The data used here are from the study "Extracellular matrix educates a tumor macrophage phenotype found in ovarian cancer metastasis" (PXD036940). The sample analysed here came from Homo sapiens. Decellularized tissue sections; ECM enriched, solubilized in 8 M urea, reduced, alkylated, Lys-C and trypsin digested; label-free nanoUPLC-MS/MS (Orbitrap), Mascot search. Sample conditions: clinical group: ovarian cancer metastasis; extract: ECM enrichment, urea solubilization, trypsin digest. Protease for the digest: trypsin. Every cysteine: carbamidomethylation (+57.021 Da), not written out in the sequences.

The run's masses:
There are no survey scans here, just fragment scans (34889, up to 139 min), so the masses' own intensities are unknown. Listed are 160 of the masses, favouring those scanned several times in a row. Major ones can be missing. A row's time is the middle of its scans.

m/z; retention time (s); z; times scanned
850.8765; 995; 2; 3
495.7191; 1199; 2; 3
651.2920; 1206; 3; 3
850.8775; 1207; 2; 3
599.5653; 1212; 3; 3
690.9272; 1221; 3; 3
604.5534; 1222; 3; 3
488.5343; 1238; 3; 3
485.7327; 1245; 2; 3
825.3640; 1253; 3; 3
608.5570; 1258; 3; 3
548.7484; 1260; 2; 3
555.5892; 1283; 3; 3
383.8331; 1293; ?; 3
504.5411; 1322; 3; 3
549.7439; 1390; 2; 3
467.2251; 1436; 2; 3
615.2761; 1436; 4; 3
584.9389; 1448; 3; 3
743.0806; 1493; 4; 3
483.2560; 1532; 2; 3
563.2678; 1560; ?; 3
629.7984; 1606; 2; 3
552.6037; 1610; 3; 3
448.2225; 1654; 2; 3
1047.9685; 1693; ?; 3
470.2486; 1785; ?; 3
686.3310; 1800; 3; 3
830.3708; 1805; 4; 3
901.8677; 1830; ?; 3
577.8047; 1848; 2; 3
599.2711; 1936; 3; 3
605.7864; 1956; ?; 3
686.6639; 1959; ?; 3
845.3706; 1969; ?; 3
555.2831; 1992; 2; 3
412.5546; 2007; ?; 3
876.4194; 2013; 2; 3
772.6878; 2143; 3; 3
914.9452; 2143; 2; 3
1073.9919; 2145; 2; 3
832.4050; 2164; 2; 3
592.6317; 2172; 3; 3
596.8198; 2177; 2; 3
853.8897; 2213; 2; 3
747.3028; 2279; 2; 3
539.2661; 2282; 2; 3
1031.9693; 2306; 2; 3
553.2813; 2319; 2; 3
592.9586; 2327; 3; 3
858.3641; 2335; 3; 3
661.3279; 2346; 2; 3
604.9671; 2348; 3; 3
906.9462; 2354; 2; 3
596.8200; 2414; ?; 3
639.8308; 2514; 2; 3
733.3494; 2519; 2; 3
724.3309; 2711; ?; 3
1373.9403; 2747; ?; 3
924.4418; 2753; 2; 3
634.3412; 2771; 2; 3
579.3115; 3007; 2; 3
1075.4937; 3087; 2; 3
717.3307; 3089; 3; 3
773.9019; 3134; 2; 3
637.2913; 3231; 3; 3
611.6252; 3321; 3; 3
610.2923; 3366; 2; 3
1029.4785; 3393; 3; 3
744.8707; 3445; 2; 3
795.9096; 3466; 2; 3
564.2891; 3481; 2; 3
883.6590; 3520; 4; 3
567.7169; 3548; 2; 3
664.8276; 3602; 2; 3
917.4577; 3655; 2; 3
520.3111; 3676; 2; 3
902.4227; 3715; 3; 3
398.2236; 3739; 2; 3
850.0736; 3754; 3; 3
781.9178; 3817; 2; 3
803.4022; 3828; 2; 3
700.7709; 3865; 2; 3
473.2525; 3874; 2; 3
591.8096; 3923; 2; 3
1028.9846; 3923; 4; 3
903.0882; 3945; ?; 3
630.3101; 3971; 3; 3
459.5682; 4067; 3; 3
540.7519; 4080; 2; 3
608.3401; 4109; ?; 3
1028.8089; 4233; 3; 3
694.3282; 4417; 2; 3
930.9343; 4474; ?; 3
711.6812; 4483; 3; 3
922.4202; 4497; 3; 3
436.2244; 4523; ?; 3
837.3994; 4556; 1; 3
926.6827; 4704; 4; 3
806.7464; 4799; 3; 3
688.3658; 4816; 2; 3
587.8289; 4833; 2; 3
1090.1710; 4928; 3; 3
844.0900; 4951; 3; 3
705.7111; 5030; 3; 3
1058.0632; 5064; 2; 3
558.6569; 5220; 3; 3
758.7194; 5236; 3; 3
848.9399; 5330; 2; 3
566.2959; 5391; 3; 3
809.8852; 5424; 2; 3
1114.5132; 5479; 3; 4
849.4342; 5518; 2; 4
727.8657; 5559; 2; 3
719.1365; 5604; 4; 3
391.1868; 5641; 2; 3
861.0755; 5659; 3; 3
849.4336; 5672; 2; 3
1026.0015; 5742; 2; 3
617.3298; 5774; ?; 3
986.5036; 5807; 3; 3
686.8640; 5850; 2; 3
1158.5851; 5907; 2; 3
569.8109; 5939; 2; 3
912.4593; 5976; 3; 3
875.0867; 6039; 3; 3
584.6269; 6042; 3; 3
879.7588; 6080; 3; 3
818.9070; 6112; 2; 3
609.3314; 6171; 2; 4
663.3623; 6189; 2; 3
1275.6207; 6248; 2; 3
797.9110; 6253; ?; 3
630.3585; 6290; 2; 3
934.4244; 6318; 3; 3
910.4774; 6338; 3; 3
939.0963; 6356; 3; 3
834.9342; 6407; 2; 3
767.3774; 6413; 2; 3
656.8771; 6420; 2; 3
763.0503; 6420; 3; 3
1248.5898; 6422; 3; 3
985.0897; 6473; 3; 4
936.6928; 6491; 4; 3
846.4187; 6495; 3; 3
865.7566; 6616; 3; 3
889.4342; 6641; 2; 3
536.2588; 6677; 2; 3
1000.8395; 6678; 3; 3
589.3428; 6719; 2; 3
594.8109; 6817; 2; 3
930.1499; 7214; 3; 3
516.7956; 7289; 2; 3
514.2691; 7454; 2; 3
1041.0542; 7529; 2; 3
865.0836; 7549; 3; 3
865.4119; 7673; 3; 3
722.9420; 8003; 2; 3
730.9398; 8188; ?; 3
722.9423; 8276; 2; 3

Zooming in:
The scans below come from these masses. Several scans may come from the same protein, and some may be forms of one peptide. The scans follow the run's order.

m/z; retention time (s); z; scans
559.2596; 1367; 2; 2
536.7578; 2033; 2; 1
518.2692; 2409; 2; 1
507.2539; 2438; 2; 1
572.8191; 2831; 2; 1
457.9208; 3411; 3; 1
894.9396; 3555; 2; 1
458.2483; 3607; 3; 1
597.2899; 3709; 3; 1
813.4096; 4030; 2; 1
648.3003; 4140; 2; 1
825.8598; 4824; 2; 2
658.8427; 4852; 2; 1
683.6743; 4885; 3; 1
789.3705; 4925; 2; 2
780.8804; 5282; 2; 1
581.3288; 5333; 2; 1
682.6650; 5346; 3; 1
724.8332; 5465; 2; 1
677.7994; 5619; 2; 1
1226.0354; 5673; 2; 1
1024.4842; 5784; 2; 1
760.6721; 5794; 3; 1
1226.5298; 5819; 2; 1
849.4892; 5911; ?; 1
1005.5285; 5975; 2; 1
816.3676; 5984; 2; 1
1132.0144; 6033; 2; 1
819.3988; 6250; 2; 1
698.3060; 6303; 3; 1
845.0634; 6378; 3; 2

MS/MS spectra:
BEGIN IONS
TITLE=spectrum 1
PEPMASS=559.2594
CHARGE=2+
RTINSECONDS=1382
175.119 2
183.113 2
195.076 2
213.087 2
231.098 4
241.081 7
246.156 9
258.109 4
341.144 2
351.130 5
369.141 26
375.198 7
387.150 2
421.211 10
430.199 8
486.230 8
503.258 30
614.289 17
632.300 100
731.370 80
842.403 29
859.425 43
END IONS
Best candidate: EEQVEQEAR, almost certain, 99%
Peaks accounted for:
175.12,y1
246.16,y2
375.20,y3
503.26,y4
632.30,y5
731.37,y6
859.43,y7
387.15,b3
486.23,y4-NH3
614.29,y5-H2O
842.40,y7-NH3
421.21,y7-H2O(2+)
241.08,b2-H2O
369.14,b3-H2O
231.10,a2
258.11,internal EQ

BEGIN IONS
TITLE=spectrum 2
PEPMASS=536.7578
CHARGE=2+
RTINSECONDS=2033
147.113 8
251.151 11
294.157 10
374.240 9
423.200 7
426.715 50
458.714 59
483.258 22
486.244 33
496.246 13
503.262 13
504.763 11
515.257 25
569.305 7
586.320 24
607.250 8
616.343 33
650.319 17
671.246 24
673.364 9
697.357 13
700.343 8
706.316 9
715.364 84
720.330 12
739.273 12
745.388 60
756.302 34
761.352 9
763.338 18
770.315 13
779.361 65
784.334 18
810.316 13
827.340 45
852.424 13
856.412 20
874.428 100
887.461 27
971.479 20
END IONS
Best candidate: [Carbamyl]-LHEM[Oxidation]EGAVK, highly likely, 85%
Peaks accounted for:
147.11,y1
374.24,y4
650.32,y6
779.36,y7
458.71,y8(2+)
294.16,b2
423.20,b3
756.30,b6
827.34,b7
586.32,y6-CH4SO
715.36,y7-CH4SO
761.35,y7-H2O
852.42,y8-CH4SO
426.72,y8-CH4SO(2+)
763.34,b7-CH4SO
504.76,precursor-CH4SO(2+)

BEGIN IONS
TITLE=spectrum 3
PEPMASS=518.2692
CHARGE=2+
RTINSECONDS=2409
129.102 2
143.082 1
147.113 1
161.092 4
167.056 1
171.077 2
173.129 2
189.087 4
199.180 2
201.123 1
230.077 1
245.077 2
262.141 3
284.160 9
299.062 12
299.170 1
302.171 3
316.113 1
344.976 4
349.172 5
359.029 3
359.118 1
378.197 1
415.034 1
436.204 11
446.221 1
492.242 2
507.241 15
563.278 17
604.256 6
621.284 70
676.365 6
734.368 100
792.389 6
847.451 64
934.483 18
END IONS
Best candidate: TSLLNASSDK, almost certain, 99%
Peaks accounted for:
147.11,y1
262.14,y2
349.17,y3
436.20,y4
507.24,y5
621.28,y6
734.37,y7
847.45,y8
934.48,y9
189.09,b2
302.17,b3
129.10,y1-H2O
604.26,y6-NH3
171.08,b2-H2O
284.16,b3-H2O
161.09,a2
173.13,internal SL-CO
201.12,internal SL
299.17,internal LNA

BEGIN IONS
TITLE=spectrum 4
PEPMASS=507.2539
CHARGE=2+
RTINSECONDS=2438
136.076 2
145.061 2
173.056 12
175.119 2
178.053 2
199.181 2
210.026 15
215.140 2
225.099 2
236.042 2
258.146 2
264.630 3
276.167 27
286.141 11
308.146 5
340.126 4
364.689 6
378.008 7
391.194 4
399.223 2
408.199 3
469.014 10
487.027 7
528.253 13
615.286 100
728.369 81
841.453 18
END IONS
Best candidate: [Carbamyl]-EIISHDTR, highly likely, 90%
Peaks accounted for:
175.12,y1
276.17,y2
391.19,y3
528.25,y4
264.63,y4(2+)
615.29,y5
308.15,y5(2+)
728.37,y6
364.69,y6(2+)
841.45,y7
173.06,b1
286.14,b2
399.22,b3
145.06,a1
258.15,a2
225.10,internal SH
340.13,internal SHD

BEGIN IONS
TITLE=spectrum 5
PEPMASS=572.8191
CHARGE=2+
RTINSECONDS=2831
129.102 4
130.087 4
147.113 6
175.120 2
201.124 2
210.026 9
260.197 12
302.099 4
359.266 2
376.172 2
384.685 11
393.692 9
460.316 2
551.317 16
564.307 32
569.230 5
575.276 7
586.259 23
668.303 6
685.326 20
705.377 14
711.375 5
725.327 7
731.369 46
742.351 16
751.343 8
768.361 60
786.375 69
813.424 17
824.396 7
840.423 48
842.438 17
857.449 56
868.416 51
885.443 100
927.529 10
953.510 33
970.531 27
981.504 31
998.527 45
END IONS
Best candidate: [Carbamyl]-REQEVTVLK, more likely than not, 65%
Peaks accounted for:
147.11,y1
260.20,y2
359.27,y3
460.32,y4
586.26,b4
685.33,b5
786.38,b6
393.69,b6(2+)
885.44,b7
998.53,b8
129.10,y1-H2O
130.09,y1-NH3
569.23,b4-NH3
668.30,b5-NH3
768.36,b6-H2O
384.69,b6-H2O(2+)
868.42,b7-NH3
981.50,b8-NH3
857.45,a7
970.53,a8
564.31,precursor-NH3(2+)
201.12,internal VT

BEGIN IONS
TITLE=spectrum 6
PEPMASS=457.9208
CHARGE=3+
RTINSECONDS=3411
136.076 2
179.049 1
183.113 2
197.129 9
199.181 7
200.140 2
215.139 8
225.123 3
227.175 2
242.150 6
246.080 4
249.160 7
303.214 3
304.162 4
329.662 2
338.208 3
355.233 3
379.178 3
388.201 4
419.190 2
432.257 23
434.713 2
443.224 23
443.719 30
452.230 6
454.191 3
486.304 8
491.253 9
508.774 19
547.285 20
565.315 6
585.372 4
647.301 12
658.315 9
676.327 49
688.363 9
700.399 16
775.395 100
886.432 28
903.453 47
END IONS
Best candidate: EILLQVEDERK, almost certain, 99%
Peaks accounted for:
303.21,y2
432.26,y3
547.29,y4
676.33,y5
775.40,y6
388.20,y6(2+)
903.45,y7
452.23,y7(2+)
508.77,y8(2+)
565.32,y9(2+)
658.32,y5-H2O
329.66,y5-H2O(2+)
886.43,y7-NH3
443.22,y7-H2O(2+)
443.72,y7-NH3(2+)
225.12,b2-H2O
338.21,b3-H2O
215.14,a2
199.18,internal IL-CO
227.18,internal IL
242.15,internal LQ
355.23,internal LLQ

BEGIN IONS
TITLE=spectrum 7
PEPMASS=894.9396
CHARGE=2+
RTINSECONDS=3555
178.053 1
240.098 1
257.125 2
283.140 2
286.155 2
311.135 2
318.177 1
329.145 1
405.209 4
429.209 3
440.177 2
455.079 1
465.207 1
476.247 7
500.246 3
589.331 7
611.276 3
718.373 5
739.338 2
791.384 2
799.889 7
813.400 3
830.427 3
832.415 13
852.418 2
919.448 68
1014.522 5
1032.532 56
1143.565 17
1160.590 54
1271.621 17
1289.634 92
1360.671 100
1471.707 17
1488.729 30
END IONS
Best candidate: ATQQAEQLSNELATER, almost certain, 99%
Peaks accounted for:
405.21,y3
476.25,y4
589.33,y5
718.37,y6
832.42,y7
919.45,y8
1032.53,y9
1160.59,y10
1289.63,y11
1360.67,y12
1488.73,y13
429.21,b4
500.25,b5
1014.52,y9-H2O
1143.57,y10-NH3
1271.62,y11-H2O
1471.71,y13-NH3
799.89,y14-H2O(2+)
283.14,b3-H2O
611.28,b6-H2O
739.34,b7-H2O
852.42,b8-H2O
257.13,internal QQ
311.14,internal QAE-H2O
329.15,internal QAE

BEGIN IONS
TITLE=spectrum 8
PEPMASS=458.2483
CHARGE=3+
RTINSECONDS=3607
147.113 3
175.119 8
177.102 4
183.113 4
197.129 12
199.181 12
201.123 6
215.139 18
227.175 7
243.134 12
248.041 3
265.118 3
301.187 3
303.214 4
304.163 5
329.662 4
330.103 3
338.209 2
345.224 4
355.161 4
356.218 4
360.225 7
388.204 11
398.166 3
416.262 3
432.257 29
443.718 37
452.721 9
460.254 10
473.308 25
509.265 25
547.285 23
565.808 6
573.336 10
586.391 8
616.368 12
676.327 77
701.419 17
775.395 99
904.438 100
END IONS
Relative to scan 6, this peptide measures about 0.98 Da heavier. Recurring here: that scan's y2, y3, y4, y5, y6 and y6(2+). Moved by the same mass, divided by the ion's charge: that scan's y7 to 904.44, y7(2+) to 452.72, y8(2+) to 509.27, y9(2+) to 565.81.
Best candidate: EILLQ[Deamidated]VEDERK, almost certain, 99%
Peaks accounted for:
147.11,y1
303.21,y2
432.26,y3
547.29,y4
676.33,y5
775.40,y6
388.20,y6(2+)
904.44,y7
452.72,y7(2+)
509.27,y8(2+)
565.81,y9(2+)
243.13,b2
356.22,b3
329.66,y5-H2O(2+)
443.72,y7-H2O(2+)
338.21,b3-H2O
215.14,a2
199.18,internal IL-CO
227.18,internal IL

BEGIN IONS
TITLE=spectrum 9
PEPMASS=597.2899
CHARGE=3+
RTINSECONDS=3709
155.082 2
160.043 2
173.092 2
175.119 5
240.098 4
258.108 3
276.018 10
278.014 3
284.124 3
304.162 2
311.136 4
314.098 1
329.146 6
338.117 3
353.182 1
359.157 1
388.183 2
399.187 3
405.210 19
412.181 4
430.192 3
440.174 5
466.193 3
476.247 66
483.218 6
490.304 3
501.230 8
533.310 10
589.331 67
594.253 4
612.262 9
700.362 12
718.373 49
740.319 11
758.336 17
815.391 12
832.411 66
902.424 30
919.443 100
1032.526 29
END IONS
Against scan 7, the neutral mass is about 0.98 Da heavier. The peaks in common include that scan's y3, y4, y5, y6, y7, y8 and y9. Moved by the same mass: scan 7's b4 to 430.19, b5 to 501.23.
Best candidate: ATQ[Deamidated]QAEQLSNELATER, more likely than not, 70% / ATQQ[Deamidated]AEQLSNELATER, less likely, 30%
Peaks accounted for (top candidate):
175.12,y1
304.16,y2
405.21,y3
476.25,y4
589.33,y5
718.37,y6
832.41,y7
919.44,y8
1032.53,y9
173.09,b2
430.19,b4
501.23,b5
758.34,b7
388.18,y3-NH3
700.36,y6-H2O
815.39,y7-NH3
902.42,y8-NH3
155.08,b2-H2O
284.12,b3-H2O
412.18,b4-H2O
483.22,b5-H2O
612.26,b6-H2O
740.32,b7-H2O
258.11,internal Q[Deamidated]Q
329.15,internal Q[Deamidated]QA
359.16,internal TQ[Deamidated]Q

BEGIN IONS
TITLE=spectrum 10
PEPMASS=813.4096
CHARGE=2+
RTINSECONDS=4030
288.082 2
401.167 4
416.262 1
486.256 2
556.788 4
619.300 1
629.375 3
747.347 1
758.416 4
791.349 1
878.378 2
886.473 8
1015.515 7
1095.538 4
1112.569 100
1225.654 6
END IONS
Best candidate: LDGDLPEQENVLQR, almost certain, 99%
Peaks accounted for:
416.26,y3
629.38,y5
758.42,y6
886.47,y7
1015.52,y8
1112.57,y9
556.79,y9(2+)
1225.65,y10
401.17,b4
1095.54,y9-NH3
288.08,internal DGD

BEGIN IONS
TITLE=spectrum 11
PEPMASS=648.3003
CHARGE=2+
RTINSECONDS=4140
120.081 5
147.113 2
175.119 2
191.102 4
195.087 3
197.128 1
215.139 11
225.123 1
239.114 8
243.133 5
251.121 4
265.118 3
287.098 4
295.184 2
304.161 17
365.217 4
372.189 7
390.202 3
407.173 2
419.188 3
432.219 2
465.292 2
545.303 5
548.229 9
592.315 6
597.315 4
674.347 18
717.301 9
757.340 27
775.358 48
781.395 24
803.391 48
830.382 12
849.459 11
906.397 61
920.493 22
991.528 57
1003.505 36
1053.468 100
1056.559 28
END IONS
Best candidate: EIFMQVEDER, almost certain, 99%
Peaks accounted for:
175.12,y1
304.16,y2
419.19,y3
548.23,y4
775.36,y6
906.40,y7
1053.47,y8
243.13,b2
390.20,b3
757.34,y6-H2O
225.12,b2-H2O
372.19,b3-H2O
215.14,a2
407.17,internal FMQ
120.08,imm(F)

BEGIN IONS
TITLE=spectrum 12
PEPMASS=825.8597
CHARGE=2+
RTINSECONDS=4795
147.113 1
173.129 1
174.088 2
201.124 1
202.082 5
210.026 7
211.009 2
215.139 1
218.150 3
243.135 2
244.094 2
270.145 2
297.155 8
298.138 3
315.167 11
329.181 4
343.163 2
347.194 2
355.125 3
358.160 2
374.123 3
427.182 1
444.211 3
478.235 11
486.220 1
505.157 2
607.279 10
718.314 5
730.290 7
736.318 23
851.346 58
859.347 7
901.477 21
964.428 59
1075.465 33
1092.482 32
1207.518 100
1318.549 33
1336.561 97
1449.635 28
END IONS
Best candidate: NSLQ[Deamidated]DQLDEEMEAK, almost certain, 99%
Peaks accounted for:
147.11,y1
218.15,y2
347.19,y3
478.24,y4
607.28,y5
736.32,y6
851.35,y7
964.43,y8
1092.48,y9
1207.52,y10
1336.56,y11
1449.64,y12
202.08,b2
315.17,b3
444.21,b4
201.12,y2-NH3
329.18,y3-H2O
718.31,y6-H2O
1075.47,y9-NH3
1318.55,y11-H2O
297.16,b3-H2O
298.14,b3-NH3
427.18,b4-NH3
174.09,a2
215.14,internal LQ[Deamidated]-CO
243.14,internal LQ[Deamidated]
244.09,internal DQ
358.16,internal LQ[Deamidated]D
374.12,internal DEE
486.22,internal LQ[Deamidated]DQ
505.16,internal DEEM

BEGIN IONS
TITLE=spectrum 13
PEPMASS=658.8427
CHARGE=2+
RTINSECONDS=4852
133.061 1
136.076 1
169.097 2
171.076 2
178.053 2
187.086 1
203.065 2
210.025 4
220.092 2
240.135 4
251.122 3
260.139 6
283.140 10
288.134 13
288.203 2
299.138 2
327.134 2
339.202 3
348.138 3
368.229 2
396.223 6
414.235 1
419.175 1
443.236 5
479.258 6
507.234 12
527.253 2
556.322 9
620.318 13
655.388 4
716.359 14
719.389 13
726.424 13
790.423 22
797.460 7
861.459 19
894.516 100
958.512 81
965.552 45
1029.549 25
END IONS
Best candidate: TWAPAAVLGM[Oxidation]AGR, almost certain, 99%
Peaks accounted for:
507.23,y5
620.32,y6
719.39,y7
790.42,y8
861.46,y9
958.51,y10
1029.55,y11
288.13,b2
443.24,y5-CH4SO
556.32,y6-CH4SO
655.39,y7-CH4SO
726.42,y8-CH4SO
797.46,y9-CH4SO
894.52,y10-CH4SO
965.55,y11-CH4SO
260.14,a2
169.10,internal AP
240.14,internal APA
339.20,internal PAAV

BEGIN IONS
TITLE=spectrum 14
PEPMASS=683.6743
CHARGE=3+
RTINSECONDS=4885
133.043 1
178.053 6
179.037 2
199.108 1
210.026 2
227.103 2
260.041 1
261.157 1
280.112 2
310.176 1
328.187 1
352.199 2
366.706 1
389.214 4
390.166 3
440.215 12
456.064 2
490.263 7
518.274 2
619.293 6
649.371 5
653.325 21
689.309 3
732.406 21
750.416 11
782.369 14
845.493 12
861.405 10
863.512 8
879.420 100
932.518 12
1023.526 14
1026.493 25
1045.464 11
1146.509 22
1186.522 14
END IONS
Best candidate: ITHSPLTICFPEYTGANK, almost certain, 99%
Peaks accounted for:
261.16,y2
389.21,y4
490.26,y5
653.33,y6
782.37,y7
879.42,y8
440.22,y8(2+)
1026.49,y9
1186.52,y10
352.20,b3
649.37,b6
750.42,b7
1023.53,b9
861.41,y8-H2O
518.27,b5-H2O
732.41,b7-H2O
366.71,b7-H2O(2+)
845.49,b8-H2O
199.11,internal PE-CO
227.10,internal PE
390.17,internal PEY
133.04,imm(C(cam))

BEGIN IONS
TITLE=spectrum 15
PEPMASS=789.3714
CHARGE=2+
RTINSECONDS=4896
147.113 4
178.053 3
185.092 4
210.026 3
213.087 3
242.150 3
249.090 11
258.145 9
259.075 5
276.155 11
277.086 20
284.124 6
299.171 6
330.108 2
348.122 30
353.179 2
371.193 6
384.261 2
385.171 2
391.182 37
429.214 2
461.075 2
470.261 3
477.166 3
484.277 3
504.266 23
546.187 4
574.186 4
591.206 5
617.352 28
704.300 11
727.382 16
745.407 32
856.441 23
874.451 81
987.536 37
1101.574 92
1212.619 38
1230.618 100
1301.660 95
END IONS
Best candidate: M[Oxidation]EAENLEQLIDQ[Deamidated]K, almost certain, 99%
Peaks accounted for:
147.11,y1
276.16,y2
391.18,y3
504.27,y4
617.35,y5
745.41,y6
874.45,y7
987.54,y8
1101.57,y9
1230.62,y10
1301.66,y11
277.09,b2
348.12,b3
477.17,b4
591.21,b5
704.30,b6
258.15,y2-H2O
856.44,y7-H2O
429.21,y7-NH3(2+)
1212.62,y10-H2O
213.09,b2-CH4SO
259.08,b2-H2O
284.12,b3-CH4SO
330.11,b3-H2O
574.19,b5-NH3
249.09,a2
242.15,internal QL
353.18,internal LEQ-H2O
371.19,internal LEQ
470.26,internal QLID
484.28,internal LEQL

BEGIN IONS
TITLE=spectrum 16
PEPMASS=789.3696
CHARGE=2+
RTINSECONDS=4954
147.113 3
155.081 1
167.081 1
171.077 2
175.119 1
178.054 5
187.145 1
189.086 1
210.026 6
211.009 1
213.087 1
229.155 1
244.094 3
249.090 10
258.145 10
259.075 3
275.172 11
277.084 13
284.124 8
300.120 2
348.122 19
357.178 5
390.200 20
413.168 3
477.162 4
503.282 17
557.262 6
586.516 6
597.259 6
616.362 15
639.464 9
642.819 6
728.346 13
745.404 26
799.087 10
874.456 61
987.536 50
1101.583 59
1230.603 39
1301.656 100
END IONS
Same precursor as scan 15. A modification may sit on another residue here, which would move the fragments between the two sites. Shared peaks include scan 15's b4, y1, y6, y7, y8, y9, y10 and y11.
Best candidate: M[Oxidation]EAENLEQ[Deamidated]LIDQK, almost certain, 99%
Peaks accounted for:
147.11,y1
275.17,y2
390.20,y3
503.28,y4
616.36,y5
745.40,y6
874.46,y7
987.54,y8
1101.58,y9
1230.60,y10
1301.66,y11
277.08,b2
348.12,b3
477.16,b4
258.15,y2-NH3
642.82,y11-NH3(2+)
213.09,b2-CH4SO
259.08,b2-H2O
284.12,b3-CH4SO
413.17,b4-CH4SO
249.09,a2
244.09,internal EN
357.18,internal ENL

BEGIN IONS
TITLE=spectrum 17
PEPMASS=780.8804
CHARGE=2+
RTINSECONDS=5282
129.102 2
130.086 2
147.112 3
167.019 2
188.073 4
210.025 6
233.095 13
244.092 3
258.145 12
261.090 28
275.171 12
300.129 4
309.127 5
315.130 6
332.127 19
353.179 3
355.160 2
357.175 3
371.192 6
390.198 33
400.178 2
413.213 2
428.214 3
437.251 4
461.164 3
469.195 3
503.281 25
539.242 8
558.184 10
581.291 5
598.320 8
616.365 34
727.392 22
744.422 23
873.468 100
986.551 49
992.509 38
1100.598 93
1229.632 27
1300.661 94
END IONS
Relative to scan 16, the neutral mass is about 16.98 Da lighter. The peaks in common include that scan's y1, y2, y3, y4 and y5.
Best candidate: MEAENLEQLIDQK, almost certain, 99%
Peaks accounted for:
147.11,y1
275.17,y2
390.20,y3
503.28,y4
616.37,y5
744.42,y6
873.47,y7
986.55,y8
1100.60,y9
1229.63,y10
1300.66,y11
261.09,b2
332.13,b3
461.16,b4
129.10,y1-H2O
130.09,y1-NH3
258.15,y2-NH3
727.39,y6-NH3
558.18,b5-NH3
233.10,a2
244.09,internal EN
315.13,internal AEN
353.18,internal LEQ-H2O
357.18,internal ENL
371.19,internal LEQ
428.21,internal AENL

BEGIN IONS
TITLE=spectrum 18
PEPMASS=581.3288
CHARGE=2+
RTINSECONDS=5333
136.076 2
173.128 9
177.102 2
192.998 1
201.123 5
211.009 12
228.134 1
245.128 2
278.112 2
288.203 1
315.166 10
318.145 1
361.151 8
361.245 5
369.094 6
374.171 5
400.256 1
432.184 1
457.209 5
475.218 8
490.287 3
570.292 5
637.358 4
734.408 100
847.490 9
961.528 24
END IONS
Best candidate: SLNIPFETLK, almost certain, 99%
Peaks accounted for:
361.25,y3
490.29,y4
637.36,y5
734.41,y6
847.49,y7
961.53,y8
201.12,b2
315.17,b3
173.13,a2
228.13,internal LN
245.13,internal PF
374.17,internal PFE
475.22,internal PFET

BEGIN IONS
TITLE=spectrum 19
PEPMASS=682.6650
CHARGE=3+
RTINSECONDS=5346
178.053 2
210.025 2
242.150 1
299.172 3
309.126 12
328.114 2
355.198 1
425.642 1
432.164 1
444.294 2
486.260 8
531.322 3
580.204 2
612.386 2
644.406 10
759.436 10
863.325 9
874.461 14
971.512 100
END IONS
Best candidate: SCTAEEQGVLPDDLSGVIR, highly likely, 90%
Peaks accounted for:
444.29,y4
531.32,y5
644.41,y6
759.44,y7
874.46,y8
971.51,y9
486.26,y9(2+)
863.33,b8
328.11,internal PDD

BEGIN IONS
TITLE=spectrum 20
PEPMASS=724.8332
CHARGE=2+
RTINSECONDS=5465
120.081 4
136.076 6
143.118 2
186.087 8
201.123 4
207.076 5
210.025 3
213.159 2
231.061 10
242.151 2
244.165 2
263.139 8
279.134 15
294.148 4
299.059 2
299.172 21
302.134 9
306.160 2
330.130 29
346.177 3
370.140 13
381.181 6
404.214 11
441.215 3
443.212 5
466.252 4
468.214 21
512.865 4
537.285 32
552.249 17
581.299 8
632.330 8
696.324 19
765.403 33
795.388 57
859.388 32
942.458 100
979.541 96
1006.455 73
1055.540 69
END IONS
Best candidate: DDVLFYN[Deamidated]ISSM[Oxidation]K, almost certain, 99%
Peaks accounted for:
294.15,y2
381.18,y3
468.21,y4
581.30,y5
696.32,y6
859.39,y7
1006.46,y8
231.06,b2
330.13,b3
443.21,b4
404.21,y4-CH4SO
632.33,y6-CH4SO
795.39,y7-CH4SO
942.46,y8-CH4SO
1055.54,y9-CH4SO
302.13,a3
120.08,imm(F)
136.08,imm(Y)

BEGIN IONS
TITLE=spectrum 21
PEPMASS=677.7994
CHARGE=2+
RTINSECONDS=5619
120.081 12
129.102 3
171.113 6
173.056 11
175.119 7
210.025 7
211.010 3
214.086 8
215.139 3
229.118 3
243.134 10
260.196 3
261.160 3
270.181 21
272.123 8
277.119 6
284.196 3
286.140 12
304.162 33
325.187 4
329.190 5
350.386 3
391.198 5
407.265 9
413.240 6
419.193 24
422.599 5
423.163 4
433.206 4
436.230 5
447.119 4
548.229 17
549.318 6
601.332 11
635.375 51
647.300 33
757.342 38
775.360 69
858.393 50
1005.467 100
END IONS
Against scan 11, this peptide measures about 59.00 Da heavier. Recurring here: scan 11's y1, y2, y3, y4 and y6.
Best candidate: [Carbamyl]-EIFM[Oxidation]QVEDER, highly likely, 90%
Peaks accounted for:
175.12,y1
304.16,y2
419.19,y3
548.23,y4
647.30,y5
775.36,y6
173.06,b1
286.14,b2
433.21,b3
757.34,y6-H2O
858.39,y7-CH4SO
1005.47,y8-CH4SO
229.12,internal VE
261.16,internal IF
120.08,imm(F)

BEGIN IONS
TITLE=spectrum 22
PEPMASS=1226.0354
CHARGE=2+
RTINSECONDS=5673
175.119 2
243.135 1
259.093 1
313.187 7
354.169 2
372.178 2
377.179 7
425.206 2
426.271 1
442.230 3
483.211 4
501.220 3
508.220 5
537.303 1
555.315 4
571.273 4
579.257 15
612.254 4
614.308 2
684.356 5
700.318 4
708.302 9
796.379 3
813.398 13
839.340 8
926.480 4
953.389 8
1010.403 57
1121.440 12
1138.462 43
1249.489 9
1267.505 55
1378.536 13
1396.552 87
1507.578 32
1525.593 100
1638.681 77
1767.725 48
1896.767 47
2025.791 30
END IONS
Best candidate: IAQLEEELEEEQGNMEAMSDR, almost certain, 99%
Peaks accounted for:
175.12,y1
377.18,y3
508.22,y4
579.26,y5
708.30,y6
839.34,y7
953.39,y8
1010.40,y9
1138.46,y10
1267.51,y11
1396.55,y12
1525.59,y13
1638.68,y14
1767.73,y15
1896.77,y16
2025.79,y17
313.19,b3
426.27,b4
555.32,b5
684.36,b6
813.40,b7
926.48,b8
1121.44,y10-NH3
1249.49,y11-H2O
1378.54,y12-H2O
1507.58,y13-H2O
537.30,b5-H2O
796.38,b7-NH3
243.14,internal LE
259.09,internal EE
354.17,internal LEE-H2O
372.18,internal LEE
442.23,internal AQLE
501.22,internal LEEE

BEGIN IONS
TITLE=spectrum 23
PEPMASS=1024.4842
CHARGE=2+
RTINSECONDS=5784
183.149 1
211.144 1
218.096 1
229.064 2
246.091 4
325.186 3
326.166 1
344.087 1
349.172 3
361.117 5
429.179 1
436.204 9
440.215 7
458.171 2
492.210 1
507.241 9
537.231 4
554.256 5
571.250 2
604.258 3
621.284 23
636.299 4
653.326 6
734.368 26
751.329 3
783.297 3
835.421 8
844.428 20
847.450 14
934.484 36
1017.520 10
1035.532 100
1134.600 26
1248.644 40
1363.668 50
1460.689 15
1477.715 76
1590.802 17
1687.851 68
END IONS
Compared with scan 3, the neutral mass is about 1012.43 Da heavier. Recurring here: that scan's y3, y4, y5, y6, y7, y8 and y9.
Best candidate: NMDPLNDNVTSLLNASSDK, almost certain, 99%
Peaks accounted for:
349.17,y3
436.20,y4
507.24,y5
621.28,y6
734.37,y7
847.45,y8
934.48,y9
1035.53,y10
1134.60,y11
1248.64,y12
1363.67,y13
1477.72,y14
1590.80,y15
1687.85,y16
844.43,y16(2+)
246.09,b2
361.12,b3
458.17,b4
571.25,b5
604.26,y6-NH3
1017.52,y10-H2O
1460.69,y14-NH3
835.42,y16-H2O(2+)
229.06,b2-NH3
783.30,b7-NH3
218.10,a2
183.15,internal PL-CO
211.14,internal PL
325.19,internal PLN
440.22,internal DPLN
554.26,internal PLNDN
653.33,internal PLNDNV

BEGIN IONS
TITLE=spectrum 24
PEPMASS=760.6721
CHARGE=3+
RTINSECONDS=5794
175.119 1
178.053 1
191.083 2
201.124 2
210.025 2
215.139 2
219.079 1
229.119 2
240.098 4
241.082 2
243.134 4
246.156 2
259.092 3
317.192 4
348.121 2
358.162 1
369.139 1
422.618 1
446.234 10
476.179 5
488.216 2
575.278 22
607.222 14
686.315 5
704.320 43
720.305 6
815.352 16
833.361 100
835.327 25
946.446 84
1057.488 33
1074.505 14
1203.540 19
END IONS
Best candidate: M[Oxidation]AQ[Deamidated]QMLDLEEQLEEEEAAR, highly likely, 90% / M[Oxidation]AQQ[Deamidated]MLDLEEQLEEEEAAR, less likely, 5%
Peaks accounted for (top candidate):
175.12,y1
246.16,y2
317.19,y3
446.23,y4
575.28,y5
704.32,y6
833.36,y7
946.45,y8
1074.51,y9
1203.54,y10
219.08,b2
348.12,b3
476.18,b4
607.22,b5
720.31,b6
835.33,b7
686.32,y6-H2O
815.35,y7-H2O
191.08,a2
201.12,internal LD-CO
215.14,internal LE-CO
229.12,internal LD
241.08,internal EE-H2O
243.13,internal LE
259.09,internal EE
358.16,internal DLE
488.22,internal QMLD

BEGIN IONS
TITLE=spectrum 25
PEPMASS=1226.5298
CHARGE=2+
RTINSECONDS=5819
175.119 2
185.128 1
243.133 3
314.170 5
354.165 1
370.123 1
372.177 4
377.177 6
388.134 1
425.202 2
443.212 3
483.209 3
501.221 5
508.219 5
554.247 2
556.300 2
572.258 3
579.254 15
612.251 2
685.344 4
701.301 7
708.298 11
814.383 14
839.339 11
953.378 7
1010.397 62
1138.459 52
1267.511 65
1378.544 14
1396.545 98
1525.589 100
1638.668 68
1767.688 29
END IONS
Compared with scan 22, the neutral mass is about 0.99 Da heavier. The peaks in common include scan 22's y7, y8, y9, y10, y11, y12, y13 and y14. Shifted by that mass: that scan's b3 to 314.17, b5 to 556.30, b6 to 685.34, b7 to 814.38.
Best candidate: IAQ[Deamidated]LEEELEEEQGNMEAMSDR, highly likely, 90% / IAQ[Deamidated]ELEELEEEQGNMEAMSDR, less likely, 5%
Peaks accounted for (top candidate):
175.12,y1
377.18,y3
508.22,y4
579.25,y5
708.30,y6
839.34,y7
953.38,y8
1010.40,y9
1138.46,y10
1267.51,y11
1396.55,y12
1525.59,y13
1638.67,y14
185.13,b2
314.17,b3
556.30,b5
685.34,b6
814.38,b7
1378.54,y12-H2O
243.13,internal Q[Deamidated]L
354.17,internal Q[Deamidated]LE-H2O
370.12,internal EEE-H2O
372.18,internal Q[Deamidated]LE
388.13,internal EEE
443.21,internal AQ[Deamidated]LE
501.22,internal Q[Deamidated]LEE

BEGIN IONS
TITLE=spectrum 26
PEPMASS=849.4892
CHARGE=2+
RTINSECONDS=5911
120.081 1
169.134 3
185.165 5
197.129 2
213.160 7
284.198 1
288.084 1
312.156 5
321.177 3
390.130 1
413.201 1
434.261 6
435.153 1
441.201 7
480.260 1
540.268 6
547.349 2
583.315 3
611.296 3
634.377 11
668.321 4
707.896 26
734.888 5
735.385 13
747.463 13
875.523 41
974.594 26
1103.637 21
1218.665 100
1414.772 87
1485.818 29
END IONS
Best candidate: VIAPVDEVQISILSSK, almost certain, 99%
Peaks accounted for:
321.18,y3
434.26,y4
547.35,y5
634.38,y6
747.46,y7
875.52,y8
974.59,y9
1103.64,y10
1218.67,y11
1414.77,y13
707.90,y13(2+)
1485.82,y14
213.16,b2
284.20,b3
734.89,y14-NH3(2+)
185.17,a2
169.13,internal PV-CO
197.13,internal PV
312.16,internal PVD
441.20,internal PVDE
540.27,internal PVDEV

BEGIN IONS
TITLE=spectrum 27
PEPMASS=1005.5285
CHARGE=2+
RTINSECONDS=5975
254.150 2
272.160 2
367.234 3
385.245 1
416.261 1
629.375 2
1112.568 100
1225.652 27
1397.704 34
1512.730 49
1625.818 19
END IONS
Against scan 10, this peptide measures about 384.24 Da heavier. Shared peaks include scan 10's y3, y5, y9 and y10.
Best candidate: GLTLLDGDLPEQENVLQR, highly likely, 90%
Peaks accounted for:
416.26,y3
629.38,y5
1112.57,y9
1225.65,y10
1397.70,y12
1512.73,y13
1625.82,y14
272.16,b3
385.25,b4
254.15,b3-H2O
367.23,b4-H2O

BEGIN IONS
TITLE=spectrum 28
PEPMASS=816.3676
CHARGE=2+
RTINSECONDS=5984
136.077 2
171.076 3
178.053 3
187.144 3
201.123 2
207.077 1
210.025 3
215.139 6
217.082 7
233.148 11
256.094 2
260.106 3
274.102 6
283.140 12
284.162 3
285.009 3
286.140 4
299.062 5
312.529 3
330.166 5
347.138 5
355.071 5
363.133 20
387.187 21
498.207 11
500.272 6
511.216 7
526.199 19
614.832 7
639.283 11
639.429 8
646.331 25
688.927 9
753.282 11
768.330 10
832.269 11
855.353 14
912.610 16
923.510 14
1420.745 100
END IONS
Best candidate: M[Oxidation]SQYLESMQIGDTI, almost certain, 99%
Peaks accounted for:
233.15,y2
646.33,y6
363.13,b3
526.20,b4
639.28,b5
768.33,b6
855.35,b7
215.14,y2-H2O
330.17,y3-H2O
387.19,y4-H2O
500.27,y5-H2O
171.08,b2-CH4SO
207.08,a2
256.09,internal GDT-H2O
274.10,internal GDT
286.14,internal IGD
347.14,internal SMQ
136.08,imm(Y)

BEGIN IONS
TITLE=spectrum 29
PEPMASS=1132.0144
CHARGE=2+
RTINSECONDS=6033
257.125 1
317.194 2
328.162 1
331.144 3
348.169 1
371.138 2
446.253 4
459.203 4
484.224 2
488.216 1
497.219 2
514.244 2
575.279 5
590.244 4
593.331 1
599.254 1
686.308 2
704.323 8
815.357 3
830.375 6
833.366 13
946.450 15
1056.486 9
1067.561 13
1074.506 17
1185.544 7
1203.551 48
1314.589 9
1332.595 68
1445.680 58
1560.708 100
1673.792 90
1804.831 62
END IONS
Relative to scan 24, this peptide measures about 16.98 Da lighter. The peaks in common include that scan's y3, y5, y6, y7, y8, y9 and y10. Shifted by that mass: that scan's b3 to 331.14, b4 to 459.20, b5 to 590.24.
Best candidate: MAQQMLDLEEQLEEEEAAR, almost certain, 99%
Peaks accounted for:
317.19,y3
575.28,y5
704.32,y6
833.37,y7
946.45,y8
1074.51,y9
1203.55,y10
1332.60,y11
1445.68,y12
1560.71,y13
1673.79,y14
1804.83,y15
331.14,b3
459.20,b4
590.24,b5
815.36,y7-H2O
1185.54,y10-H2O
1314.59,y11-H2O
686.31,b6-NH3
257.13,internal QQ
328.16,internal AQQ
488.22,internal QMLD

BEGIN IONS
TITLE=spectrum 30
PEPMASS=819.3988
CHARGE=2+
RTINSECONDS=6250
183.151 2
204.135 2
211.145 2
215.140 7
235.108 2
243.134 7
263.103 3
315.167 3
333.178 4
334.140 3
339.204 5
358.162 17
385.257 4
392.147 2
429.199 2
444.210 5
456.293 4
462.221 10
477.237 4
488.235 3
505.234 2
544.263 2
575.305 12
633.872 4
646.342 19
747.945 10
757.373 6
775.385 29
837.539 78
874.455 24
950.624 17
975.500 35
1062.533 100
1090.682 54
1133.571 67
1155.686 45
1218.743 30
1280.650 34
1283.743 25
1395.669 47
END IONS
Best candidate: LQ[Deamidated]DFASTVEALEEGK, almost certain, 98%
Peaks accounted for:
204.14,y2
333.18,y3
462.22,y4
575.31,y5
646.34,y6
775.39,y7
874.46,y8
975.50,y9
1062.53,y10
1133.57,y11
1280.65,y12
1395.67,y13
243.13,b2
358.16,b3
505.23,b4
315.17,y3-H2O
444.21,y4-H2O
757.37,y7-H2O
215.14,a2
477.24,a4
235.11,internal DF-CO
263.10,internal DF
334.14,internal DFA
392.15,internal Q[Deamidated]DF
429.20,internal LEEG

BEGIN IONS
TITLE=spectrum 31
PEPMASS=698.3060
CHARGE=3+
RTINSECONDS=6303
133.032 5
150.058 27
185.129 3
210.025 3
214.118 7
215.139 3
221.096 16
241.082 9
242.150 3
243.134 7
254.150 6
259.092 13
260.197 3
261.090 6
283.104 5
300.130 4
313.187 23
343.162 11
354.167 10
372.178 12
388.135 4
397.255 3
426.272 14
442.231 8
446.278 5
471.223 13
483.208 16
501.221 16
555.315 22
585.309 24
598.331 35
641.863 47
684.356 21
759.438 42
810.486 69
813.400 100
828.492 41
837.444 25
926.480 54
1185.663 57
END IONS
Relative to scan 22, this peptide measures about 358.16 Da lighter. The peaks in common include scan 22's b3, b4, b5, b6, b7 and b8. Shifted by that mass: scan 22's y4 to 150.06 (y1 here), y5 to 221.10 (y2 here).
Best candidate: IAQLEEELEEEQGNMEAM, almost certain, 99%
Peaks accounted for:
150.06,y1
221.10,y2
185.13,b2
313.19,b3
426.27,b4
555.32,b5
684.36,b6
813.40,b7
926.48,b8
300.13,internal QGN
354.17,internal LEE-H2O
372.18,internal LEE
388.14,internal EEE
442.23,internal AQLE
501.22,internal LEEE

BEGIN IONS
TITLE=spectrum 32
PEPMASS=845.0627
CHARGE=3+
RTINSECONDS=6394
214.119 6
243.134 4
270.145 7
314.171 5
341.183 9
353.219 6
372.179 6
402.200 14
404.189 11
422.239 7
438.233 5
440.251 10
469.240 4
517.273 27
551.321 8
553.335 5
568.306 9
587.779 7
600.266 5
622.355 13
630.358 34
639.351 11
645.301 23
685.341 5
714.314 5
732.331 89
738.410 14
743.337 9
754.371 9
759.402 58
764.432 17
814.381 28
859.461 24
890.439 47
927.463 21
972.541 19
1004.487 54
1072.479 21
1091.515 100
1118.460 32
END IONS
Best candidate: IAQ[Deamidated]LEEELEEEQSNMELLNDR, highly likely, 85%
Peaks accounted for:
404.19,y3
517.27,y4
630.36,y5
759.40,y6
890.44,y7
1004.49,y8
1091.52,y9
314.17,b3
685.34,b6
814.38,b7
927.46,b8
243.13,internal Q[Deamidated]L
372.18,internal Q[Deamidated]LE

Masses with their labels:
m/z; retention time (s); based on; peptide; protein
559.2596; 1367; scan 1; EEQVEQEAR; MYH11
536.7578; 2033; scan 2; [Carbamyl]-LHEM[Oxidation]EGAVK; MYH11
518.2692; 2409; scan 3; TSLLNASSDK; MYH11
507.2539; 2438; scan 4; [Carbamyl]-EIISHDTR; CYB5R3
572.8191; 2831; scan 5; [Carbamyl]-REQEVTVLK (uncertain); MYH11, if the peptide is right
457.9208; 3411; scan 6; EILLQVEDERK; MYH11
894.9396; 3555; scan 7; ATQQAEQLSNELATER; MYH11
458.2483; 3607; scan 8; EILLQ[Deamidated]VEDERK; MYH11
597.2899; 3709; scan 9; ATQ[Deamidated]QAEQLSNELATER (site uncertain); MYH11
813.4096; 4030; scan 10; LDGDLPEQENVLQR; PLIN1
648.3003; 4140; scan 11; EIFMQVEDER; MYH10
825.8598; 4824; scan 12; NSLQ[Deamidated]DQLDEEMEAK; MYH11
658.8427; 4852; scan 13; TWAPAAVLGM[Oxidation]AGR; PLIN1
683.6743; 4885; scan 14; ITHSPLTICFPEYTGANK; GNAI2
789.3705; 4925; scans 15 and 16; M[Oxidation]EAENLEQLIDQ[Deamidated]K; LAMC1
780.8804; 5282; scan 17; MEAENLEQLIDQK; LAMC1
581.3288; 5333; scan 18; SLNIPFETLK; AK4
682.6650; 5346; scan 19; SCTAEEQGVLPDDLSGVIR; GNAI2
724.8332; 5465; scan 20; DDVLFYN[Deamidated]ISSM[Oxidation]K; PECAM1
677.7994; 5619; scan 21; [Carbamyl]-EIFM[Oxidation]QVEDER; MYH10
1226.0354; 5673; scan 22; IAQLEEELEEEQGNMEAMSDR; MYH11
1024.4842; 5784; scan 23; NMDPLNDNVTSLLNASSDK; MYH11
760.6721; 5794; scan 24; M[Oxidation]AQ[Deamidated]QMLDLEEQLEEEEAAR (site uncertain); MYH11
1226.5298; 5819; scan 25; IAQ[Deamidated]LEEELEEEQGNMEAMSDR; MYH11
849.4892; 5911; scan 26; VIAPVDEVQISILSSK; PECAM1
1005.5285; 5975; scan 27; GLTLLDGDLPEQENVLQR; PLIN1
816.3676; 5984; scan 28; M[Oxidation]SQYLESMQIGDTI; CYB5R3
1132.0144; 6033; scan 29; MAQQMLDLEEQLEEEEAAR; MYH11
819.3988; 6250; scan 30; LQ[Deamidated]DFASTVEALEEGK; MYH11
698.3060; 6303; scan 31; IAQLEEELEEEQGNMEAM; MYH11
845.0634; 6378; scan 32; IAQ[Deamidated]LEEELEEEQSNMELLNDR; MYH10

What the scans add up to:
- Scans 1, 2, 3, 6, 7, 8, 9, 12, 22, 23, 24, 25, 29, 30 and 31: 11 peptides of Myosin-11 (MYH11, P35749). These scans cover residues 595-613, 948-966, 1346-1359, 1380-1394, 1738-1758, 1762-1777, 1801-1809, 1827-1835 and 1853-1863 of its 1972 residues. Scan 5 may belong here too.
- Scans 4 and 28: 2 peptides of NADH-cytochrome b5 reductase 3 (CYB5R3, P00387). These scans cover residues 51-58 and 127-140 of its 301 residues.
- Scans 10, 13 and 27: 3 peptides of Perilipin-1 (PLIN1, O60240). These scans cover residues 6-23 and 351-363 of its 522 residues.
- Scans 11, 21 and 32: 2 peptides of Myosin-10 (MYH10, P35580). These scans cover residues 1738-1758 and 1853-1862 of its 1976 residues.
- Scans 14 and 19: 2 peptides of Guanine nucleotide-binding protein G(i) subunit alpha-2 (GNAI2, P04899). These scans cover residues 111-129 and 279-296 of its 355 residues.
- Scans 20 and 26: 2 peptides of Platelet endothelial cell adhesion molecule (PECAM1, P16284). These scans cover residues 78-89 and 496-511 of its 738 residues.